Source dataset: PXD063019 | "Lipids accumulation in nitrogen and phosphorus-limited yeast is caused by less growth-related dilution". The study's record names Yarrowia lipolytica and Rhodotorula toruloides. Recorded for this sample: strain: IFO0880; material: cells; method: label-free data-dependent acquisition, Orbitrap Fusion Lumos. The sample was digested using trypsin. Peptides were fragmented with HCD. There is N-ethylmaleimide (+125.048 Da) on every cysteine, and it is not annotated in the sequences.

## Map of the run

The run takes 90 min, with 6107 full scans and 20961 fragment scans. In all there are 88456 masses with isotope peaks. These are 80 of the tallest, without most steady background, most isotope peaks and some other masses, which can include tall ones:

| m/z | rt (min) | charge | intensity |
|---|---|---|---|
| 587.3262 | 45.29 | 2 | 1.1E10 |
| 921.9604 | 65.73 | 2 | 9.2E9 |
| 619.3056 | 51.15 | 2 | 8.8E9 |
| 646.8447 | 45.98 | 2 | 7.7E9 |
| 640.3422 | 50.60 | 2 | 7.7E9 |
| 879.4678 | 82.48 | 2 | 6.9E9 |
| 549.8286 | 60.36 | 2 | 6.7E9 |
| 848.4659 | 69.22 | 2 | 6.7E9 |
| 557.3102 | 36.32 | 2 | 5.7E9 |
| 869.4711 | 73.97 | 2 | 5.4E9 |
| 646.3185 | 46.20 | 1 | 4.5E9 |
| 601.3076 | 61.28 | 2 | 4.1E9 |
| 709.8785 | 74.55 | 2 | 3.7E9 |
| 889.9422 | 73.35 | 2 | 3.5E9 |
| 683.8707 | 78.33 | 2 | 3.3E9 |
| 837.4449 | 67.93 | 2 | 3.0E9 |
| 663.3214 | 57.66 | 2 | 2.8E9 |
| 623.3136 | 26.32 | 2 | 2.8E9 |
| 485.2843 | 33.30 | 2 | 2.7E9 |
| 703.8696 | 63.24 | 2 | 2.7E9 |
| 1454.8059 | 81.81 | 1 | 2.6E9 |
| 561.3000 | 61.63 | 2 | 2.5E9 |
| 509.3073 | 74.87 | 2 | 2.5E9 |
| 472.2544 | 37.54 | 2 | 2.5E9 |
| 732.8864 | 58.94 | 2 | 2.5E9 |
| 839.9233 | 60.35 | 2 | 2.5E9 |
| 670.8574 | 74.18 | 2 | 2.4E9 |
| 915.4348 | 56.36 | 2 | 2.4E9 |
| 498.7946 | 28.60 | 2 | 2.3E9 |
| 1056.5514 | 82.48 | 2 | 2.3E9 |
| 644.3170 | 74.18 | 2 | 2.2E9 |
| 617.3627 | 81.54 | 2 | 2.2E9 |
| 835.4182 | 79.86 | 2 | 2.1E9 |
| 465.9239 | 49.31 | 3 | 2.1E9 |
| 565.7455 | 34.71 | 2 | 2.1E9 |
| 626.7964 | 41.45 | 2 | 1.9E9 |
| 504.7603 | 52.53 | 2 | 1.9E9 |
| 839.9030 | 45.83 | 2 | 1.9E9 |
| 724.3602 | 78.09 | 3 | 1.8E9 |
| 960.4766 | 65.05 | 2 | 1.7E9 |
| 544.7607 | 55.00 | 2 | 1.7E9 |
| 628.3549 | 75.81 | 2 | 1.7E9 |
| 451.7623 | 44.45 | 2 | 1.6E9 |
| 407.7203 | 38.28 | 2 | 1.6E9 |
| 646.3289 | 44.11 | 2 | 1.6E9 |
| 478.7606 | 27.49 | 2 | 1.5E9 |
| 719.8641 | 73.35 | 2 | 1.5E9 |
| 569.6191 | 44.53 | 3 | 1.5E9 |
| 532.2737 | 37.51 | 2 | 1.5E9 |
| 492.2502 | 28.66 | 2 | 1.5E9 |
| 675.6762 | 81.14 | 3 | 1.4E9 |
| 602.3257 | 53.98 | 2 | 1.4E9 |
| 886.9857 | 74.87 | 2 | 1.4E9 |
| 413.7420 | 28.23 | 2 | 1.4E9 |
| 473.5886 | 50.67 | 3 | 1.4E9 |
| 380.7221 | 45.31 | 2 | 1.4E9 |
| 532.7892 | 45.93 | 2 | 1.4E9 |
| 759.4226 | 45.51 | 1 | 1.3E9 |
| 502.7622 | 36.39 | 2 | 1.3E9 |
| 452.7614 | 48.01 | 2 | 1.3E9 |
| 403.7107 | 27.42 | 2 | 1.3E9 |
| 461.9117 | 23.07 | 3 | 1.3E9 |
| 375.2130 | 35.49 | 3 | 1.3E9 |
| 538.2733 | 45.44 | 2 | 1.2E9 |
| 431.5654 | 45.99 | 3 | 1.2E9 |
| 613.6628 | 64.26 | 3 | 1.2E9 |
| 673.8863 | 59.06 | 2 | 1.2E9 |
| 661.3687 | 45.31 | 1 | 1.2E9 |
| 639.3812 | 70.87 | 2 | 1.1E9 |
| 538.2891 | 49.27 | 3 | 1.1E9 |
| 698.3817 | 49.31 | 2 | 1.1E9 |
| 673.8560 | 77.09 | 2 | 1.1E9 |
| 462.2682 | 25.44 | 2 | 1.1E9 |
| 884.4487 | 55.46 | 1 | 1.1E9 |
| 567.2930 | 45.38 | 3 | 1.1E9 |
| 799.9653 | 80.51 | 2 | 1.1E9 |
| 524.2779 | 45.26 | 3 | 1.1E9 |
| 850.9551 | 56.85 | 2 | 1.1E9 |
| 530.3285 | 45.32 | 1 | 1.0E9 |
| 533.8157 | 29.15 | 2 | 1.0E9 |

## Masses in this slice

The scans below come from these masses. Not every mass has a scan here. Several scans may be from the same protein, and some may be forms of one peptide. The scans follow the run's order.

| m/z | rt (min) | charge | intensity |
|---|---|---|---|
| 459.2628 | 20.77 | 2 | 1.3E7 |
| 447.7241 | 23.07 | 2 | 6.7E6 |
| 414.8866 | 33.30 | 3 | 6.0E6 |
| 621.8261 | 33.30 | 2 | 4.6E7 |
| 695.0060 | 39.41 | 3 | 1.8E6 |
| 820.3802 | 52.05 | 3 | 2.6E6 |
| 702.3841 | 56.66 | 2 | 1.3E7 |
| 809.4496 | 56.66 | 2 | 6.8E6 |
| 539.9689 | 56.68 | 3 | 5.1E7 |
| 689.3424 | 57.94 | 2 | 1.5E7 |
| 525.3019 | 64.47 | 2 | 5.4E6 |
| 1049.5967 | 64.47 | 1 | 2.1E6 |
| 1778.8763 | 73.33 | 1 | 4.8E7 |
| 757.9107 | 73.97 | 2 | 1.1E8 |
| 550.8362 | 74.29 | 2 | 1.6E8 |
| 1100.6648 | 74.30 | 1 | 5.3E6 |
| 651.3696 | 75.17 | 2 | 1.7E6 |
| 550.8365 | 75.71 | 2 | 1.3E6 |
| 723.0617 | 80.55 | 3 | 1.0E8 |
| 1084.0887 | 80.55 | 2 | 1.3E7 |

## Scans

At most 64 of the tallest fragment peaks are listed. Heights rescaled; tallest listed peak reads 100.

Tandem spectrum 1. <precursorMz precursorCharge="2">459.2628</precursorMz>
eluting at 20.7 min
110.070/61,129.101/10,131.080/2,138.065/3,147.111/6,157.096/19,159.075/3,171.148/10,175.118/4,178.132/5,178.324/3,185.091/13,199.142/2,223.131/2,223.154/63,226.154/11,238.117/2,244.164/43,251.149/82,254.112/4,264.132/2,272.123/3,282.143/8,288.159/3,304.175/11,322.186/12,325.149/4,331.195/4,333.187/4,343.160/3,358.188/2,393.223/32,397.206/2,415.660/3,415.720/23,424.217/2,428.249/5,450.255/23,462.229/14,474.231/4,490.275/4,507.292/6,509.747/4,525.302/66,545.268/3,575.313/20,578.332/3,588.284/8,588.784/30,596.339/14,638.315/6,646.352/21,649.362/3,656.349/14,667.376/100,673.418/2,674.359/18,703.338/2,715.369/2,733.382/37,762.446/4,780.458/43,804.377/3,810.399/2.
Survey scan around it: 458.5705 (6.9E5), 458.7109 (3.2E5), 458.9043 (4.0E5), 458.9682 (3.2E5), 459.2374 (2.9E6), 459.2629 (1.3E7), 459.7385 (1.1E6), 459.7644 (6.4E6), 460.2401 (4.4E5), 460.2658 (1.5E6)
What it could be: {"HLAAPPSPK": "confident, 99%"}
Assigned peaks: imm(H) = 110.070; y(1)-H2O = 129.101; y(1) = 147.111; PS-CO internal = 157.096; PS internal = 185.091; a(2) = 223.154; y(2)-H2O = 226.154; y(2) = 244.164; b(2) = 251.149; PPS-H2O internal = 264.132; PPS internal = 282.143; b(3)-H2O = 304.175; b(3) = 322.186; y(3) = 331.195; b(4) = 393.223; y(4) = 428.249; p-H2O²⁺ = 450.255; b(5) = 490.275; y(5)-H2O = 507.292; y(5) = 525.302; y(6)-H2O = 578.332; y(6) = 596.339; y(7)-H2O = 649.362; b(7)-H2O = 656.349; y(7) = 667.376; b(7) = 674.359; y(8)-H2O = 762.446; y(8) = 780.458

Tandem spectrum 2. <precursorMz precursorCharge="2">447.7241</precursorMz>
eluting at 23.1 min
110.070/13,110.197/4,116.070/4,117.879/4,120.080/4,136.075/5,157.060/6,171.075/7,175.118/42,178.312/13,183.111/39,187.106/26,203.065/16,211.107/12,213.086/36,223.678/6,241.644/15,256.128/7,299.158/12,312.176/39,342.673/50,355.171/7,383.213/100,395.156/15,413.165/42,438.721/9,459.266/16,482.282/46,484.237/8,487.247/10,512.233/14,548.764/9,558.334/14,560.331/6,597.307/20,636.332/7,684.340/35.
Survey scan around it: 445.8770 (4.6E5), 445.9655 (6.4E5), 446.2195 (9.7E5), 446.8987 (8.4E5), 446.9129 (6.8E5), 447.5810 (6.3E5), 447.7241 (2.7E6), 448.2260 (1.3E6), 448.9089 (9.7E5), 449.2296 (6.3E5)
What it could be: {"[Gln->pyro-Glu]-QVSDVAHR": "confident, 99%"}
Assigned peaks: imm(H) = 110.070; y(1) = 175.118; a(2) = 183.111; VS internal = 187.106; SD internal = 203.065; b(2) = 211.107; y(4)²⁺ = 241.644; y(5)²⁺ = 299.158; y(2) = 312.176; y(6)²⁺ = 342.673; y(3) = 383.213; b(4)-H2O = 395.156; b(4) = 413.165; p-H2O²⁺ = 438.721; y(4) = 482.282; a(5) = 484.237; b(5) = 512.233; y(5) = 597.307; y(6) = 684.340

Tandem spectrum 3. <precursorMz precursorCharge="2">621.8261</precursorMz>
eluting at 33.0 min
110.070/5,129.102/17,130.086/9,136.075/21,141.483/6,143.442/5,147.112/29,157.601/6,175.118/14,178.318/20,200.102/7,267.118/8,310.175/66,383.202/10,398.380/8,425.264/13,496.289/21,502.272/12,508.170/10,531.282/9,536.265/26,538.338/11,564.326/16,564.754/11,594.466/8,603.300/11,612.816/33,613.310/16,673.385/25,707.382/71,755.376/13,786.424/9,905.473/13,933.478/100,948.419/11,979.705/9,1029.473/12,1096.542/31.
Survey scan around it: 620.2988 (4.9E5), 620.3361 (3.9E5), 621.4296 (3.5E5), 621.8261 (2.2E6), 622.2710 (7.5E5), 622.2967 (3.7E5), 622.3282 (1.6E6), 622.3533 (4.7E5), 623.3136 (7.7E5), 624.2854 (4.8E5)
What it could be: {"RPEIPNPEYK": "confident, 99%"}
Assigned peaks: y(1)-H2O = 129.102; y(1)-NH3 = 130.086; imm(Y) = 136.075; y(1) = 147.112; y(2) = 310.175; b(3) = 383.202; b(4) = 496.289; y(4) = 536.265; p-H2O²⁺ = 612.816; p-NH3²⁺ = 613.310; b(6) = 707.382; b(7)-H2O = 786.424; b(8) = 933.478; b(9) = 1096.542

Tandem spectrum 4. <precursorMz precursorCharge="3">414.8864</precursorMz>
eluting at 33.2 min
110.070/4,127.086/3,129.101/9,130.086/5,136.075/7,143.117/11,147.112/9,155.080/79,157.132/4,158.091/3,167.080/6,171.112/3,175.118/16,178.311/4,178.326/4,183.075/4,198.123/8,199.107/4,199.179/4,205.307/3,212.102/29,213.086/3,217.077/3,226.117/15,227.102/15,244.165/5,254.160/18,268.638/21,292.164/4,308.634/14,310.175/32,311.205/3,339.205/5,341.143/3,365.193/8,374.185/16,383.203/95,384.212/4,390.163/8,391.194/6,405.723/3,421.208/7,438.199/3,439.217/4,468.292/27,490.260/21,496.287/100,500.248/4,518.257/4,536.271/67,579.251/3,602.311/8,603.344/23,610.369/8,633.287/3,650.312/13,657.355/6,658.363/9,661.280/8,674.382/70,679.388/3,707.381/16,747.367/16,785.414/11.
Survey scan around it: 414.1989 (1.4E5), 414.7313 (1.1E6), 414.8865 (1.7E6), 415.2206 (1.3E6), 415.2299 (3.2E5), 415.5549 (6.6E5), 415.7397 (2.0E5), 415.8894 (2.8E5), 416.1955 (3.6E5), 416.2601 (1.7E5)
Same neutral mass as scan 3, at another charge and at about the same time. Recurring here: scan 3's b(3), b(4), b(6), y(1), y(2) and y(4).
What it could be: {"RPEIPNPEYK": "confident, 99%"}
Assigned peaks: y(1)-H2O = 129.101; y(1)-NH3 = 130.086; imm(Y) = 136.075; y(1) = 147.112; PE-CO internal = 199.107; PN internal = 212.102; PE internal = 227.102; b(2) = 254.160; y(4)²⁺ = 268.638; y(2)-H2O = 292.164; y(2) = 310.175; NPE internal = 341.143; b(3)-H2O = 365.193; y(6)²⁺ = 374.185; b(3) = 383.203; PEY internal = 390.163; y(3)-H2O = 421.208; PNPE internal = 438.199; y(3) = 439.217; a(4) = 468.292; b(4) = 496.287; y(4)-H2O = 518.257; y(4) = 536.271; y(5)-NH3 = 633.287; y(5) = 650.312; a(6) = 679.388; b(6) = 707.381; y(6) = 747.367

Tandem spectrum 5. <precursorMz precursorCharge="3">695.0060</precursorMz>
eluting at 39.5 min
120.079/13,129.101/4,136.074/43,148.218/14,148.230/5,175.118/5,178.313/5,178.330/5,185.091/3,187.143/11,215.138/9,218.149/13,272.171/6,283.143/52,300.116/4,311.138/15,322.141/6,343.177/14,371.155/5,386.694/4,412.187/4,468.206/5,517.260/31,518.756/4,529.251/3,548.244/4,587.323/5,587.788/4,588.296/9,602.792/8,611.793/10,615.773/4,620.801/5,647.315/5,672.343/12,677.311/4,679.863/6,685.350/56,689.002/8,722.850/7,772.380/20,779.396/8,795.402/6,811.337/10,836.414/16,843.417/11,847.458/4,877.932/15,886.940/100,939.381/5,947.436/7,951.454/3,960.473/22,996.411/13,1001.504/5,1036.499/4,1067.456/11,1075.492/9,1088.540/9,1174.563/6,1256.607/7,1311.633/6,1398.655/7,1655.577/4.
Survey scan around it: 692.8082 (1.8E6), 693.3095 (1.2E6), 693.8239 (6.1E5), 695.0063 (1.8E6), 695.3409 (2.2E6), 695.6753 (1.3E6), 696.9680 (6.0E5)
What it could be: {"YFTNLRPSSSSASPAPSDAK": "confident, 99%"}
Assigned peaks: imm(F) = 120.079; y(1)-H2O = 129.101; imm(Y) = 136.074; PS internal = 185.091; y(2) = 218.149; a(2) = 283.143; PSD internal = 300.116; b(2) = 311.138; y(7)²⁺ = 343.177; APSD internal = 371.155; y(8)²⁺ = 386.694; b(3) = 412.187; PAPSD internal = 468.206; y(5) = 517.260; y(6) = 588.296; b(11)-H2O²⁺ = 611.793; b(11)²⁺ = 620.801; b(12)-H2O²⁺ = 647.315; y(7) = 685.350; p-H2O³⁺ = 689.002; y(15)²⁺ = 722.850; y(8) = 772.380; y(16)²⁺ = 779.396; y(17)²⁺ = 836.414; y(9) = 843.417; y(18)-H2O²⁺ = 877.932; y(18)²⁺ = 886.940; y(19)²⁺ = 960.473; b(12) = 1311.633; b(13) = 1398.655

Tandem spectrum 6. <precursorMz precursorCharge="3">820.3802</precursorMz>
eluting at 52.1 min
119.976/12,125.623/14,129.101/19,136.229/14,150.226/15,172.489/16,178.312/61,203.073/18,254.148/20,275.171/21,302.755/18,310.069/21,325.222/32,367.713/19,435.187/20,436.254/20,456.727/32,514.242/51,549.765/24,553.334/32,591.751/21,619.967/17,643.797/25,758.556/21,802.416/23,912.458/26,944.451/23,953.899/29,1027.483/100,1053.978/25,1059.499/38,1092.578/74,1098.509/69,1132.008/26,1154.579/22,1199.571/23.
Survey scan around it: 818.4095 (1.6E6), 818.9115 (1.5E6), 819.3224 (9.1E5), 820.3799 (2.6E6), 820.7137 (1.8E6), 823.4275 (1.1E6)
What it could be: {"VPGVTVFDEDNSTAN[Deamidated]GADSHAVAGK": "fairly confident, 90%"}
Assigned peaks: y(1)-H2O = 129.101; b(3) = 254.148; y(3) = 275.171; b(5)-H2O = 436.254; y(10)²⁺ = 456.727; y(11)²⁺ = 514.242; y(12)²⁺ = 549.765; b(6) = 553.334; y(14)²⁺ = 643.797; y(10) = 912.458; y(19)²⁺ = 953.899; y(11) = 1027.483; y(21)²⁺ = 1053.978; b(10) = 1059.499; y(12) = 1098.509; y(23)²⁺ = 1132.008; y(13) = 1199.571

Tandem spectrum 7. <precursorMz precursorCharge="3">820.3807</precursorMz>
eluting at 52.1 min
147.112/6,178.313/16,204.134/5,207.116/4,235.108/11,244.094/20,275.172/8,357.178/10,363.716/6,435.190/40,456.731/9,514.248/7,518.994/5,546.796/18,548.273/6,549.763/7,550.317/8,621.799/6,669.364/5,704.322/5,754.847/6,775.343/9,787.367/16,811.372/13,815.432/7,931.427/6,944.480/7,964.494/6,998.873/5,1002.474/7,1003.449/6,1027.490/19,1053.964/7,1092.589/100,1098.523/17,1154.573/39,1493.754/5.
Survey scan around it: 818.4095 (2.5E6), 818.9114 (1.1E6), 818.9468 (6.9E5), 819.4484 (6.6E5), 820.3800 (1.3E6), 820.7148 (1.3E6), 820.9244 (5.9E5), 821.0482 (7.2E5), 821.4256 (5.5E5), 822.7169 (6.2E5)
Same precursor as scan 6 and at about the same time. The peaks in common include scan 6's y(3), y(10)²⁺, y(11), y(11)²⁺, y(12), y(12)²⁺ and y(21)²⁺.
What it could be: {"VPGVTVFDEDNSTAN[Deamidated]GADSHAVAGK": "fairly confident, 85%"}
Assigned peaks: y(1) = 147.112; y(2) = 204.134; AN[Deamidated]G internal = 244.094; y(3) = 275.172; y(10)²⁺ = 456.731; y(11)²⁺ = 514.248; y(12)²⁺ = 549.763; y(7) = 669.364; y(24)³⁺ = 787.367; b(8) = 815.432; b(9) = 944.480; y(20)²⁺ = 1003.449; y(11) = 1027.490; y(21)²⁺ = 1053.964; y(12) = 1098.523

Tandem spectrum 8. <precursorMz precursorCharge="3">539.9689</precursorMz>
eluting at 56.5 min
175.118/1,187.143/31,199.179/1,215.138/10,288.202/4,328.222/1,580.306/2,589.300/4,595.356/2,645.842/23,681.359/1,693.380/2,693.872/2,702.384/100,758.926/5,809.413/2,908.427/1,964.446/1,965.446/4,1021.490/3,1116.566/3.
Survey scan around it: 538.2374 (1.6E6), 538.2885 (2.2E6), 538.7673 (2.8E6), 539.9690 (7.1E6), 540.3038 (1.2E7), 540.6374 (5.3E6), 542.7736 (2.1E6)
What it could be: {"TLLIRPDQTYEIR": "confident, 99%"}
Assigned peaks: y(1) = 175.118; a(2) = 187.143; b(2) = 215.138; y(2) = 288.202; b(3) = 328.222; y(4) = 580.306; y(9)²⁺ = 589.300; y(10)²⁺ = 645.842; y(5) = 681.359; y(11)-H2O²⁺ = 693.380; y(11)-NH3²⁺ = 693.872; y(11)²⁺ = 702.384; y(12)²⁺ = 758.926; y(6) = 809.413; y(8) = 1021.490

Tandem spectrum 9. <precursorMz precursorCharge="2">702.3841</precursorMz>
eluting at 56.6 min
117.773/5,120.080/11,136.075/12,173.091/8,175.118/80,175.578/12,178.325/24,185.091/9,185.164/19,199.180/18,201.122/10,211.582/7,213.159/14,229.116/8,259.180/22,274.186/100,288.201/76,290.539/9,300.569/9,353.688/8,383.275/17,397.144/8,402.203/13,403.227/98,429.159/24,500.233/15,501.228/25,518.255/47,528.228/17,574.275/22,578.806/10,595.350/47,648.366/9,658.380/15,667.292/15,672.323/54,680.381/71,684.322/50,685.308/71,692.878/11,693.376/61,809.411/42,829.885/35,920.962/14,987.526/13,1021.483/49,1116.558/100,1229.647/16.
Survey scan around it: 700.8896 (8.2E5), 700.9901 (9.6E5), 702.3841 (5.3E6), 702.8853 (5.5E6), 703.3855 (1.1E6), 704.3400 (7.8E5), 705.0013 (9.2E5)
Compared with scan 8, the neutral mass is about 214.13 Da lighter. The two peak together, so the shorter may have broken off the longer in the ion source. Recurring here: that scan's y(1), y(2), y(6) and y(8).
What it could be: {"LIRPDQTYEIR": "confident, 99%"}
Assigned peaks: imm(Y) = 136.075; y(1) = 175.118; a(2) = 199.180; y(2) = 288.201; b(3) = 383.275; b(5) = 595.350; p-H2O²⁺ = 693.376; y(6) = 809.411; b(8) = 987.526; y(8) = 1021.483; b(9) = 1116.558; b(10) = 1229.647

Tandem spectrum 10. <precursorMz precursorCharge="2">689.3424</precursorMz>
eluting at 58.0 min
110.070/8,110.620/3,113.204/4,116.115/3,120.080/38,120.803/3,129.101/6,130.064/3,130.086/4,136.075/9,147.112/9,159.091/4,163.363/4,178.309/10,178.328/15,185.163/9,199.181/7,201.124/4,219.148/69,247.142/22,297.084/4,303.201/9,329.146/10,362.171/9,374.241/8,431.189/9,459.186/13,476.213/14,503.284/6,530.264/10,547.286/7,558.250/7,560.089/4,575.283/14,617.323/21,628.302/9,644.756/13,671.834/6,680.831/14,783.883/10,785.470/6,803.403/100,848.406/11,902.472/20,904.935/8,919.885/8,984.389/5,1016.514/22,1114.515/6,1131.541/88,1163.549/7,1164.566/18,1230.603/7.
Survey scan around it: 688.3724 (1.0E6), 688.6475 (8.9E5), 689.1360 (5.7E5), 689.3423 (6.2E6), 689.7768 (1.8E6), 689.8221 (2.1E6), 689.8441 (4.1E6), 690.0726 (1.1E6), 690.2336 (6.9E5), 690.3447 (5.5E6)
What it could be: {"FVDNVWNEAGVK": "confident, 99%"}
Assigned peaks: imm(F) = 120.080; y(1)-H2O = 129.101; y(1)-NH3 = 130.086; y(1) = 147.112; imm(W) = 159.091; a(2) = 219.148; b(2) = 247.142; y(3) = 303.201; VDN internal = 329.146; b(3) = 362.171; y(4) = 374.241; b(4)-NH3 = 459.186; b(4) = 476.213; y(5) = 503.284; a(5) = 547.286; b(5)-NH3 = 558.250; b(5) = 575.283; y(6) = 617.323; p-NH3²⁺ = 680.831; y(7) = 803.403; y(8) = 902.472; y(9) = 1016.514; y(10) = 1131.541; y(11) = 1230.603

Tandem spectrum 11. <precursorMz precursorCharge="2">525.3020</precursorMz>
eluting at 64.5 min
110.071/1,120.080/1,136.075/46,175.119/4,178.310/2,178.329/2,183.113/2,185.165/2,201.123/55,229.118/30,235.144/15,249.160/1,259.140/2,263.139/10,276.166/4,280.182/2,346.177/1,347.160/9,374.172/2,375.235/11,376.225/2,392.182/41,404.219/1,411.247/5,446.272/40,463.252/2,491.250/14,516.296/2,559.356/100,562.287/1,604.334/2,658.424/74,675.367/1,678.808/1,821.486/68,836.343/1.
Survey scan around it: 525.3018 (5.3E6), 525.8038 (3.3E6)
What it could be: {"N[Deamidated]LYVIAVTR": "confident, 99%"}
Assigned peaks: imm(Y) = 136.075; y(1) = 175.119; a(2) = 201.123; b(2) = 229.118; YV-CO internal = 235.144; y(2)-NH3 = 259.140; YV internal = 263.139; y(2) = 276.166; y(5)²⁺ = 280.182; b(3)-H2O = 374.172; y(3) = 375.235; LYV internal = 376.225; b(3) = 392.182; y(7)²⁺ = 411.247; y(4) = 446.272; a(4) = 463.252; b(4) = 491.250; p-H2O²⁺ = 516.296; y(5) = 559.356; b(5) = 604.334; y(6) = 658.424; b(6) = 675.367; y(7) = 821.486

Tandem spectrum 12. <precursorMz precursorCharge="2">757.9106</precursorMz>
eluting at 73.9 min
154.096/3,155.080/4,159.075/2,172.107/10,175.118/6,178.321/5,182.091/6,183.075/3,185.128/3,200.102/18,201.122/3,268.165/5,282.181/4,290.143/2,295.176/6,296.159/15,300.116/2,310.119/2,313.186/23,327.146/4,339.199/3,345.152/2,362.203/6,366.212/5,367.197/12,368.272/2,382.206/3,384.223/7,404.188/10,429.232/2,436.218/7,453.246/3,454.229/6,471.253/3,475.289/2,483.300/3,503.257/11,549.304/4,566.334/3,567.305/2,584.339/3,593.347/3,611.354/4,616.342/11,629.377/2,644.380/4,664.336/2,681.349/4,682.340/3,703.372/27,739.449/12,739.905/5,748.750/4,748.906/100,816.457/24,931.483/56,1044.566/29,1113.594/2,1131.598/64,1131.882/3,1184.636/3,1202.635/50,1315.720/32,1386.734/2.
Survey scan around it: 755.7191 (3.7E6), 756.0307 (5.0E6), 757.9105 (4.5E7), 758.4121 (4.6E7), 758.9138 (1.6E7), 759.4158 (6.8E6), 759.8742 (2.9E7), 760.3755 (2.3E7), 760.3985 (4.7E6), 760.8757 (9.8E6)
What it could be: {"QALASLDLSLVNDR": "confident, 99%"}
Assigned peaks: AS internal = 159.075; a(2) = 172.107; y(1) = 175.118; b(2)-H2O = 182.091; b(2)-NH3 = 183.075; AL internal = 185.128; b(2) = 200.102; SL internal = 201.122; y(2) = 290.143; b(3)-H2O = 295.176; b(3)-NH3 = 296.159; b(3) = 313.186; b(4)-H2O = 366.212; b(4)-NH3 = 367.197; b(4) = 384.223; y(3) = 404.188; SLDL internal = 429.232; b(5)-H2O = 453.246; b(5)-NH3 = 454.229; b(5) = 471.253; y(4) = 503.257; b(6)-H2O = 566.334; b(6) = 584.339; y(5) = 616.342; b(7)-H2O = 681.349; b(7)-NH3 = 682.340; y(6) = 703.372; p-H2O²⁺ = 748.906; y(7) = 816.457; y(8) = 931.483; y(9) = 1044.566; y(10)-H2O = 1113.594; y(10) = 1131.598; y(11) = 1202.635; y(12) = 1315.720

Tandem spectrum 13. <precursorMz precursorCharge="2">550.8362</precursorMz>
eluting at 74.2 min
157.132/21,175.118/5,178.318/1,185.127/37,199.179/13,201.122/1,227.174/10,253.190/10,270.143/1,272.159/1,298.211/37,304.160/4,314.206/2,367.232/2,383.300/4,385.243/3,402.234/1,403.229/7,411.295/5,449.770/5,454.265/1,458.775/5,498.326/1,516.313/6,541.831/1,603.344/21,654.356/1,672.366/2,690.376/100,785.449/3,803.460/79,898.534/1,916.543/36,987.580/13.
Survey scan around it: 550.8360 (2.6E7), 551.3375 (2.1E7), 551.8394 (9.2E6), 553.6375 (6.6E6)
What it could be: {"LAILSSLVER": "confident, 99%"}
Assigned peaks: a(2) = 157.132; y(1) = 175.118; b(2) = 185.127; IL-CO internal = 199.179; LS internal = 201.122; IL internal = 227.174; b(3) = 298.211; y(2) = 304.160; ILS internal = 314.206; a(4) = 383.300; AILS internal = 385.243; y(7)²⁺ = 402.234; y(3) = 403.229; b(4) = 411.295; y(8)-H2O²⁺ = 449.770; y(8)²⁺ = 458.775; b(5) = 498.326; y(4) = 516.313; p-H2O²⁺ = 541.831; y(5) = 603.344; y(6)-H2O = 672.366; y(6) = 690.376; y(7)-H2O = 785.449; y(7) = 803.460; y(8)-H2O = 898.534; y(8) = 916.543; y(9) = 987.580

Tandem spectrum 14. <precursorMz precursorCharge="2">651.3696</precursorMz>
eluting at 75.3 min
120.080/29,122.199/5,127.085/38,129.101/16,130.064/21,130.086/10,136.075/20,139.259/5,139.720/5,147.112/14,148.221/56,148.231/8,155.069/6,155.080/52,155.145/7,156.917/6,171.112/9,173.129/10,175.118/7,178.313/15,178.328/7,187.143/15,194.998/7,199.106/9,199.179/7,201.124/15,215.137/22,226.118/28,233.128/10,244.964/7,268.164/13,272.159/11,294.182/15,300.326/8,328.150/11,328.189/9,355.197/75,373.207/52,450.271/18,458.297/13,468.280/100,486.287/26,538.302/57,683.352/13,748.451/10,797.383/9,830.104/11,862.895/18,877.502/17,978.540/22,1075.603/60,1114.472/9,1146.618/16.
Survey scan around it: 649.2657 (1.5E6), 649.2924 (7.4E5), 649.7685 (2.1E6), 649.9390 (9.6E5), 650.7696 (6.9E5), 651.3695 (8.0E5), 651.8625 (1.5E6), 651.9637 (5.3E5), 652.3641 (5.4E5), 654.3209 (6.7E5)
What it could be: unidentified

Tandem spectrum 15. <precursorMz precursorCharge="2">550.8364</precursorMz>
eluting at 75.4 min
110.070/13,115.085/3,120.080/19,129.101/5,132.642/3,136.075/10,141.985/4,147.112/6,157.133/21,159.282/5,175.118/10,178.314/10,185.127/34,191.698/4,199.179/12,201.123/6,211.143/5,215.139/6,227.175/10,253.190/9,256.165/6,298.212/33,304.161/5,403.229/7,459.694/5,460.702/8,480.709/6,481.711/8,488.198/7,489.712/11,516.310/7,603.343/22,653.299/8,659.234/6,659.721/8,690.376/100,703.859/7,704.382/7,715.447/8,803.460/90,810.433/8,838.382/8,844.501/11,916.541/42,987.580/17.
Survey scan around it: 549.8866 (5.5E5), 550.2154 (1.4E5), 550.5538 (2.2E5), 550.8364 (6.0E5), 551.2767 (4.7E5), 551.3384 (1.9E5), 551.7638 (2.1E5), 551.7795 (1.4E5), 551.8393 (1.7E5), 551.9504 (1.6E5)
Same precursor as scan 13. The peaks in common include that scan's y(2), y(3), y(4), y(5), y(6), y(7), y(8) and y(9).
What it could be: {"LAILSSLVER": "confident, 99%"}
Assigned peaks: a(2) = 157.133; y(1) = 175.118; b(2) = 185.127; IL-CO internal = 199.179; LS internal = 201.123; IL internal = 227.175; b(3) = 298.212; y(2) = 304.161; y(3) = 403.229; y(4) = 516.310; y(5) = 603.343; y(6) = 690.376; y(7) = 803.460; y(8) = 916.541; y(9) = 987.580

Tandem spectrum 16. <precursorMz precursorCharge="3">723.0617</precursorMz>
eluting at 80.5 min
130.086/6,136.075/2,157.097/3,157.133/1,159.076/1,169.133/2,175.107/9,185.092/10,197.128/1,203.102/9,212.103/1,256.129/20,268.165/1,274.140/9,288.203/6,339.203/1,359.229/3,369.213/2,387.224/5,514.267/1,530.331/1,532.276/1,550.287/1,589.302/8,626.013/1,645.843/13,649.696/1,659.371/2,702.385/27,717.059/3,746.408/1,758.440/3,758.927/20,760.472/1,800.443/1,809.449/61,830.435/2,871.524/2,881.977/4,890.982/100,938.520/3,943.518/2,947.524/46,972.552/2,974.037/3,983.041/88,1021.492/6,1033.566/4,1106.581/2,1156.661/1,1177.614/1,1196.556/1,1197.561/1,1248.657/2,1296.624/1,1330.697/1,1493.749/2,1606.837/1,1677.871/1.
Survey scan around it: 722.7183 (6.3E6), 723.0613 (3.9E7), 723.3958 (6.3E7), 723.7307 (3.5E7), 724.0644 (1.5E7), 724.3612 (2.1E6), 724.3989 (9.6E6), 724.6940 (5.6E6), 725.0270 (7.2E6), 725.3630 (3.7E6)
Against scan 8, the neutral mass is about 549.28 Da heavier. The peaks in common include scan 8's y(2), y(8), y(9)²⁺, y(10)²⁺, y(11)²⁺ and y(12)²⁺.
What it could be: {"TTALYTLLIRPDQTYEIR": "confident, 99%"}
Assigned peaks: imm(Y) = 136.075; a(2) = 175.107; b(2)-H2O = 185.092; b(2) = 203.102; b(3)-H2O = 256.129; b(3) = 274.140; y(2) = 288.203; a(4) = 359.229; b(4)-H2O = 369.213; b(4) = 387.224; b(5)-H2O = 532.276; b(5) = 550.287; y(9)²⁺ = 589.302; y(10)²⁺ = 645.843; y(11)²⁺ = 702.385; p-H2O³⁺ = 717.059; b(7)-H2O = 746.408; y(12)²⁺ = 758.927; y(13)-H2O²⁺ = 800.443; y(13)²⁺ = 809.449; y(14)-H2O²⁺ = 881.977; y(14)²⁺ = 890.982; y(15)-H2O²⁺ = 938.520; y(15)²⁺ = 947.524; y(16)-H2O²⁺ = 974.037; y(16)²⁺ = 983.041; y(8) = 1021.492; y(17)²⁺ = 1033.566

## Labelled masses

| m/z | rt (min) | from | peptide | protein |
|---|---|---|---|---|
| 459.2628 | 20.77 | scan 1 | HLAAPPSPK | Calnexin (A0A061ALR8) |
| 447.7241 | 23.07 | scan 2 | [Gln->pyro-Glu]-QVSDVAHR | D-xylose 1-dehydrogenase (NADP(+), D-xylono-1,5-lactone-forming) (A0A0K3CKJ4) |
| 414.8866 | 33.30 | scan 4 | RPEIPNPEYK | Calnexin (A0A061ALR8) |
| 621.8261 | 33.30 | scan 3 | RPEIPNPEYK | Calnexin (A0A061ALR8) |
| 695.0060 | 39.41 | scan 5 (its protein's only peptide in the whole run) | YFTNLRPSSSSASPAPSDAK | Uracil-DNA glycosylase-like protein (A0A0K3CTC4) (rests on one peptide) |
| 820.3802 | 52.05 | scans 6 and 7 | VPGVTVFDEDNSTAN[Deamidated]GADSHAVAGK | Peroxisomal membrane protein PEX14 (A0A0K3CLI4) |
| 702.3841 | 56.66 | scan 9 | LIRPDQTYEIR | Calnexin (A0A061ALR8) |
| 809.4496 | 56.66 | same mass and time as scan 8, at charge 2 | TLLIRPDQTYEIR | Calnexin (A0A061ALR8) |
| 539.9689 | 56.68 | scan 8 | TLLIRPDQTYEIR | Calnexin (A0A061ALR8) |
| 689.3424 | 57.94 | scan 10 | FVDNVWNEAGVK | D-xylose 1-dehydrogenase (NADP(+), D-xylono-1,5-lactone-forming) (A0A0K3CKJ4) |
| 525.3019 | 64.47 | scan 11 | N[Deamidated]LYVIAVTR | 60S ribosomal protein l23 (A0A061AUT5) |
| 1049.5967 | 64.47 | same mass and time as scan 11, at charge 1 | N[Deamidated]LYVIAVTR | 60S ribosomal protein l23 (A0A061AUT5) |
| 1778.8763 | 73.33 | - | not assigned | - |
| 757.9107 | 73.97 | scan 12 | QALASLDLSLVNDR | Peroxisomal membrane protein PEX14 (A0A0K3CLI4) |
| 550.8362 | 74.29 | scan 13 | LAILSSLVER | Peroxisomal membrane protein PEX14 (A0A0K3CLI4) |
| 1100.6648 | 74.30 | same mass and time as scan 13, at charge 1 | LAILSSLVER | Peroxisomal membrane protein PEX14 (A0A0K3CLI4) |
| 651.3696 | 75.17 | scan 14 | not assigned | - |
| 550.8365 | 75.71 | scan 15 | LAILSSLVER | Peroxisomal membrane protein PEX14 (A0A0K3CLI4) |
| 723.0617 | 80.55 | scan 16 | TTALYTLLIRPDQTYEIR | Calnexin (A0A061ALR8) |
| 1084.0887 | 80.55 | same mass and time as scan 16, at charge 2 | TTALYTLLIRPDQTYEIR | Calnexin (A0A061ALR8) |

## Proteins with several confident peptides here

- Scans 1, 3, 4, 8, 9 and 16: 5 peptides of Calnexin (RHTO0S_03e09692g, A0A061ALR8). These scans cover residues 183-191, 195-212 and 332-341 of its 582 residues.
- Scans 2 and 10: 2 peptides of D-xylose 1-dehydrogenase (NADP(+), D-xylono-1,5-lactone-forming) (FGENESH: predicted gene_10.161, A0A0K3CKJ4). These scans cover residues 31-38 and 53-64 of its 387 residues.
- Scans 6, 7, 12, 13 and 15: 3 peptides of Peroxisomal membrane protein PEX14 (FGENESH: predicted gene_13.215, A0A0K3CLI4). These scans cover residues 153-166, 217-226 and 1190-1214 of its 1726 residues.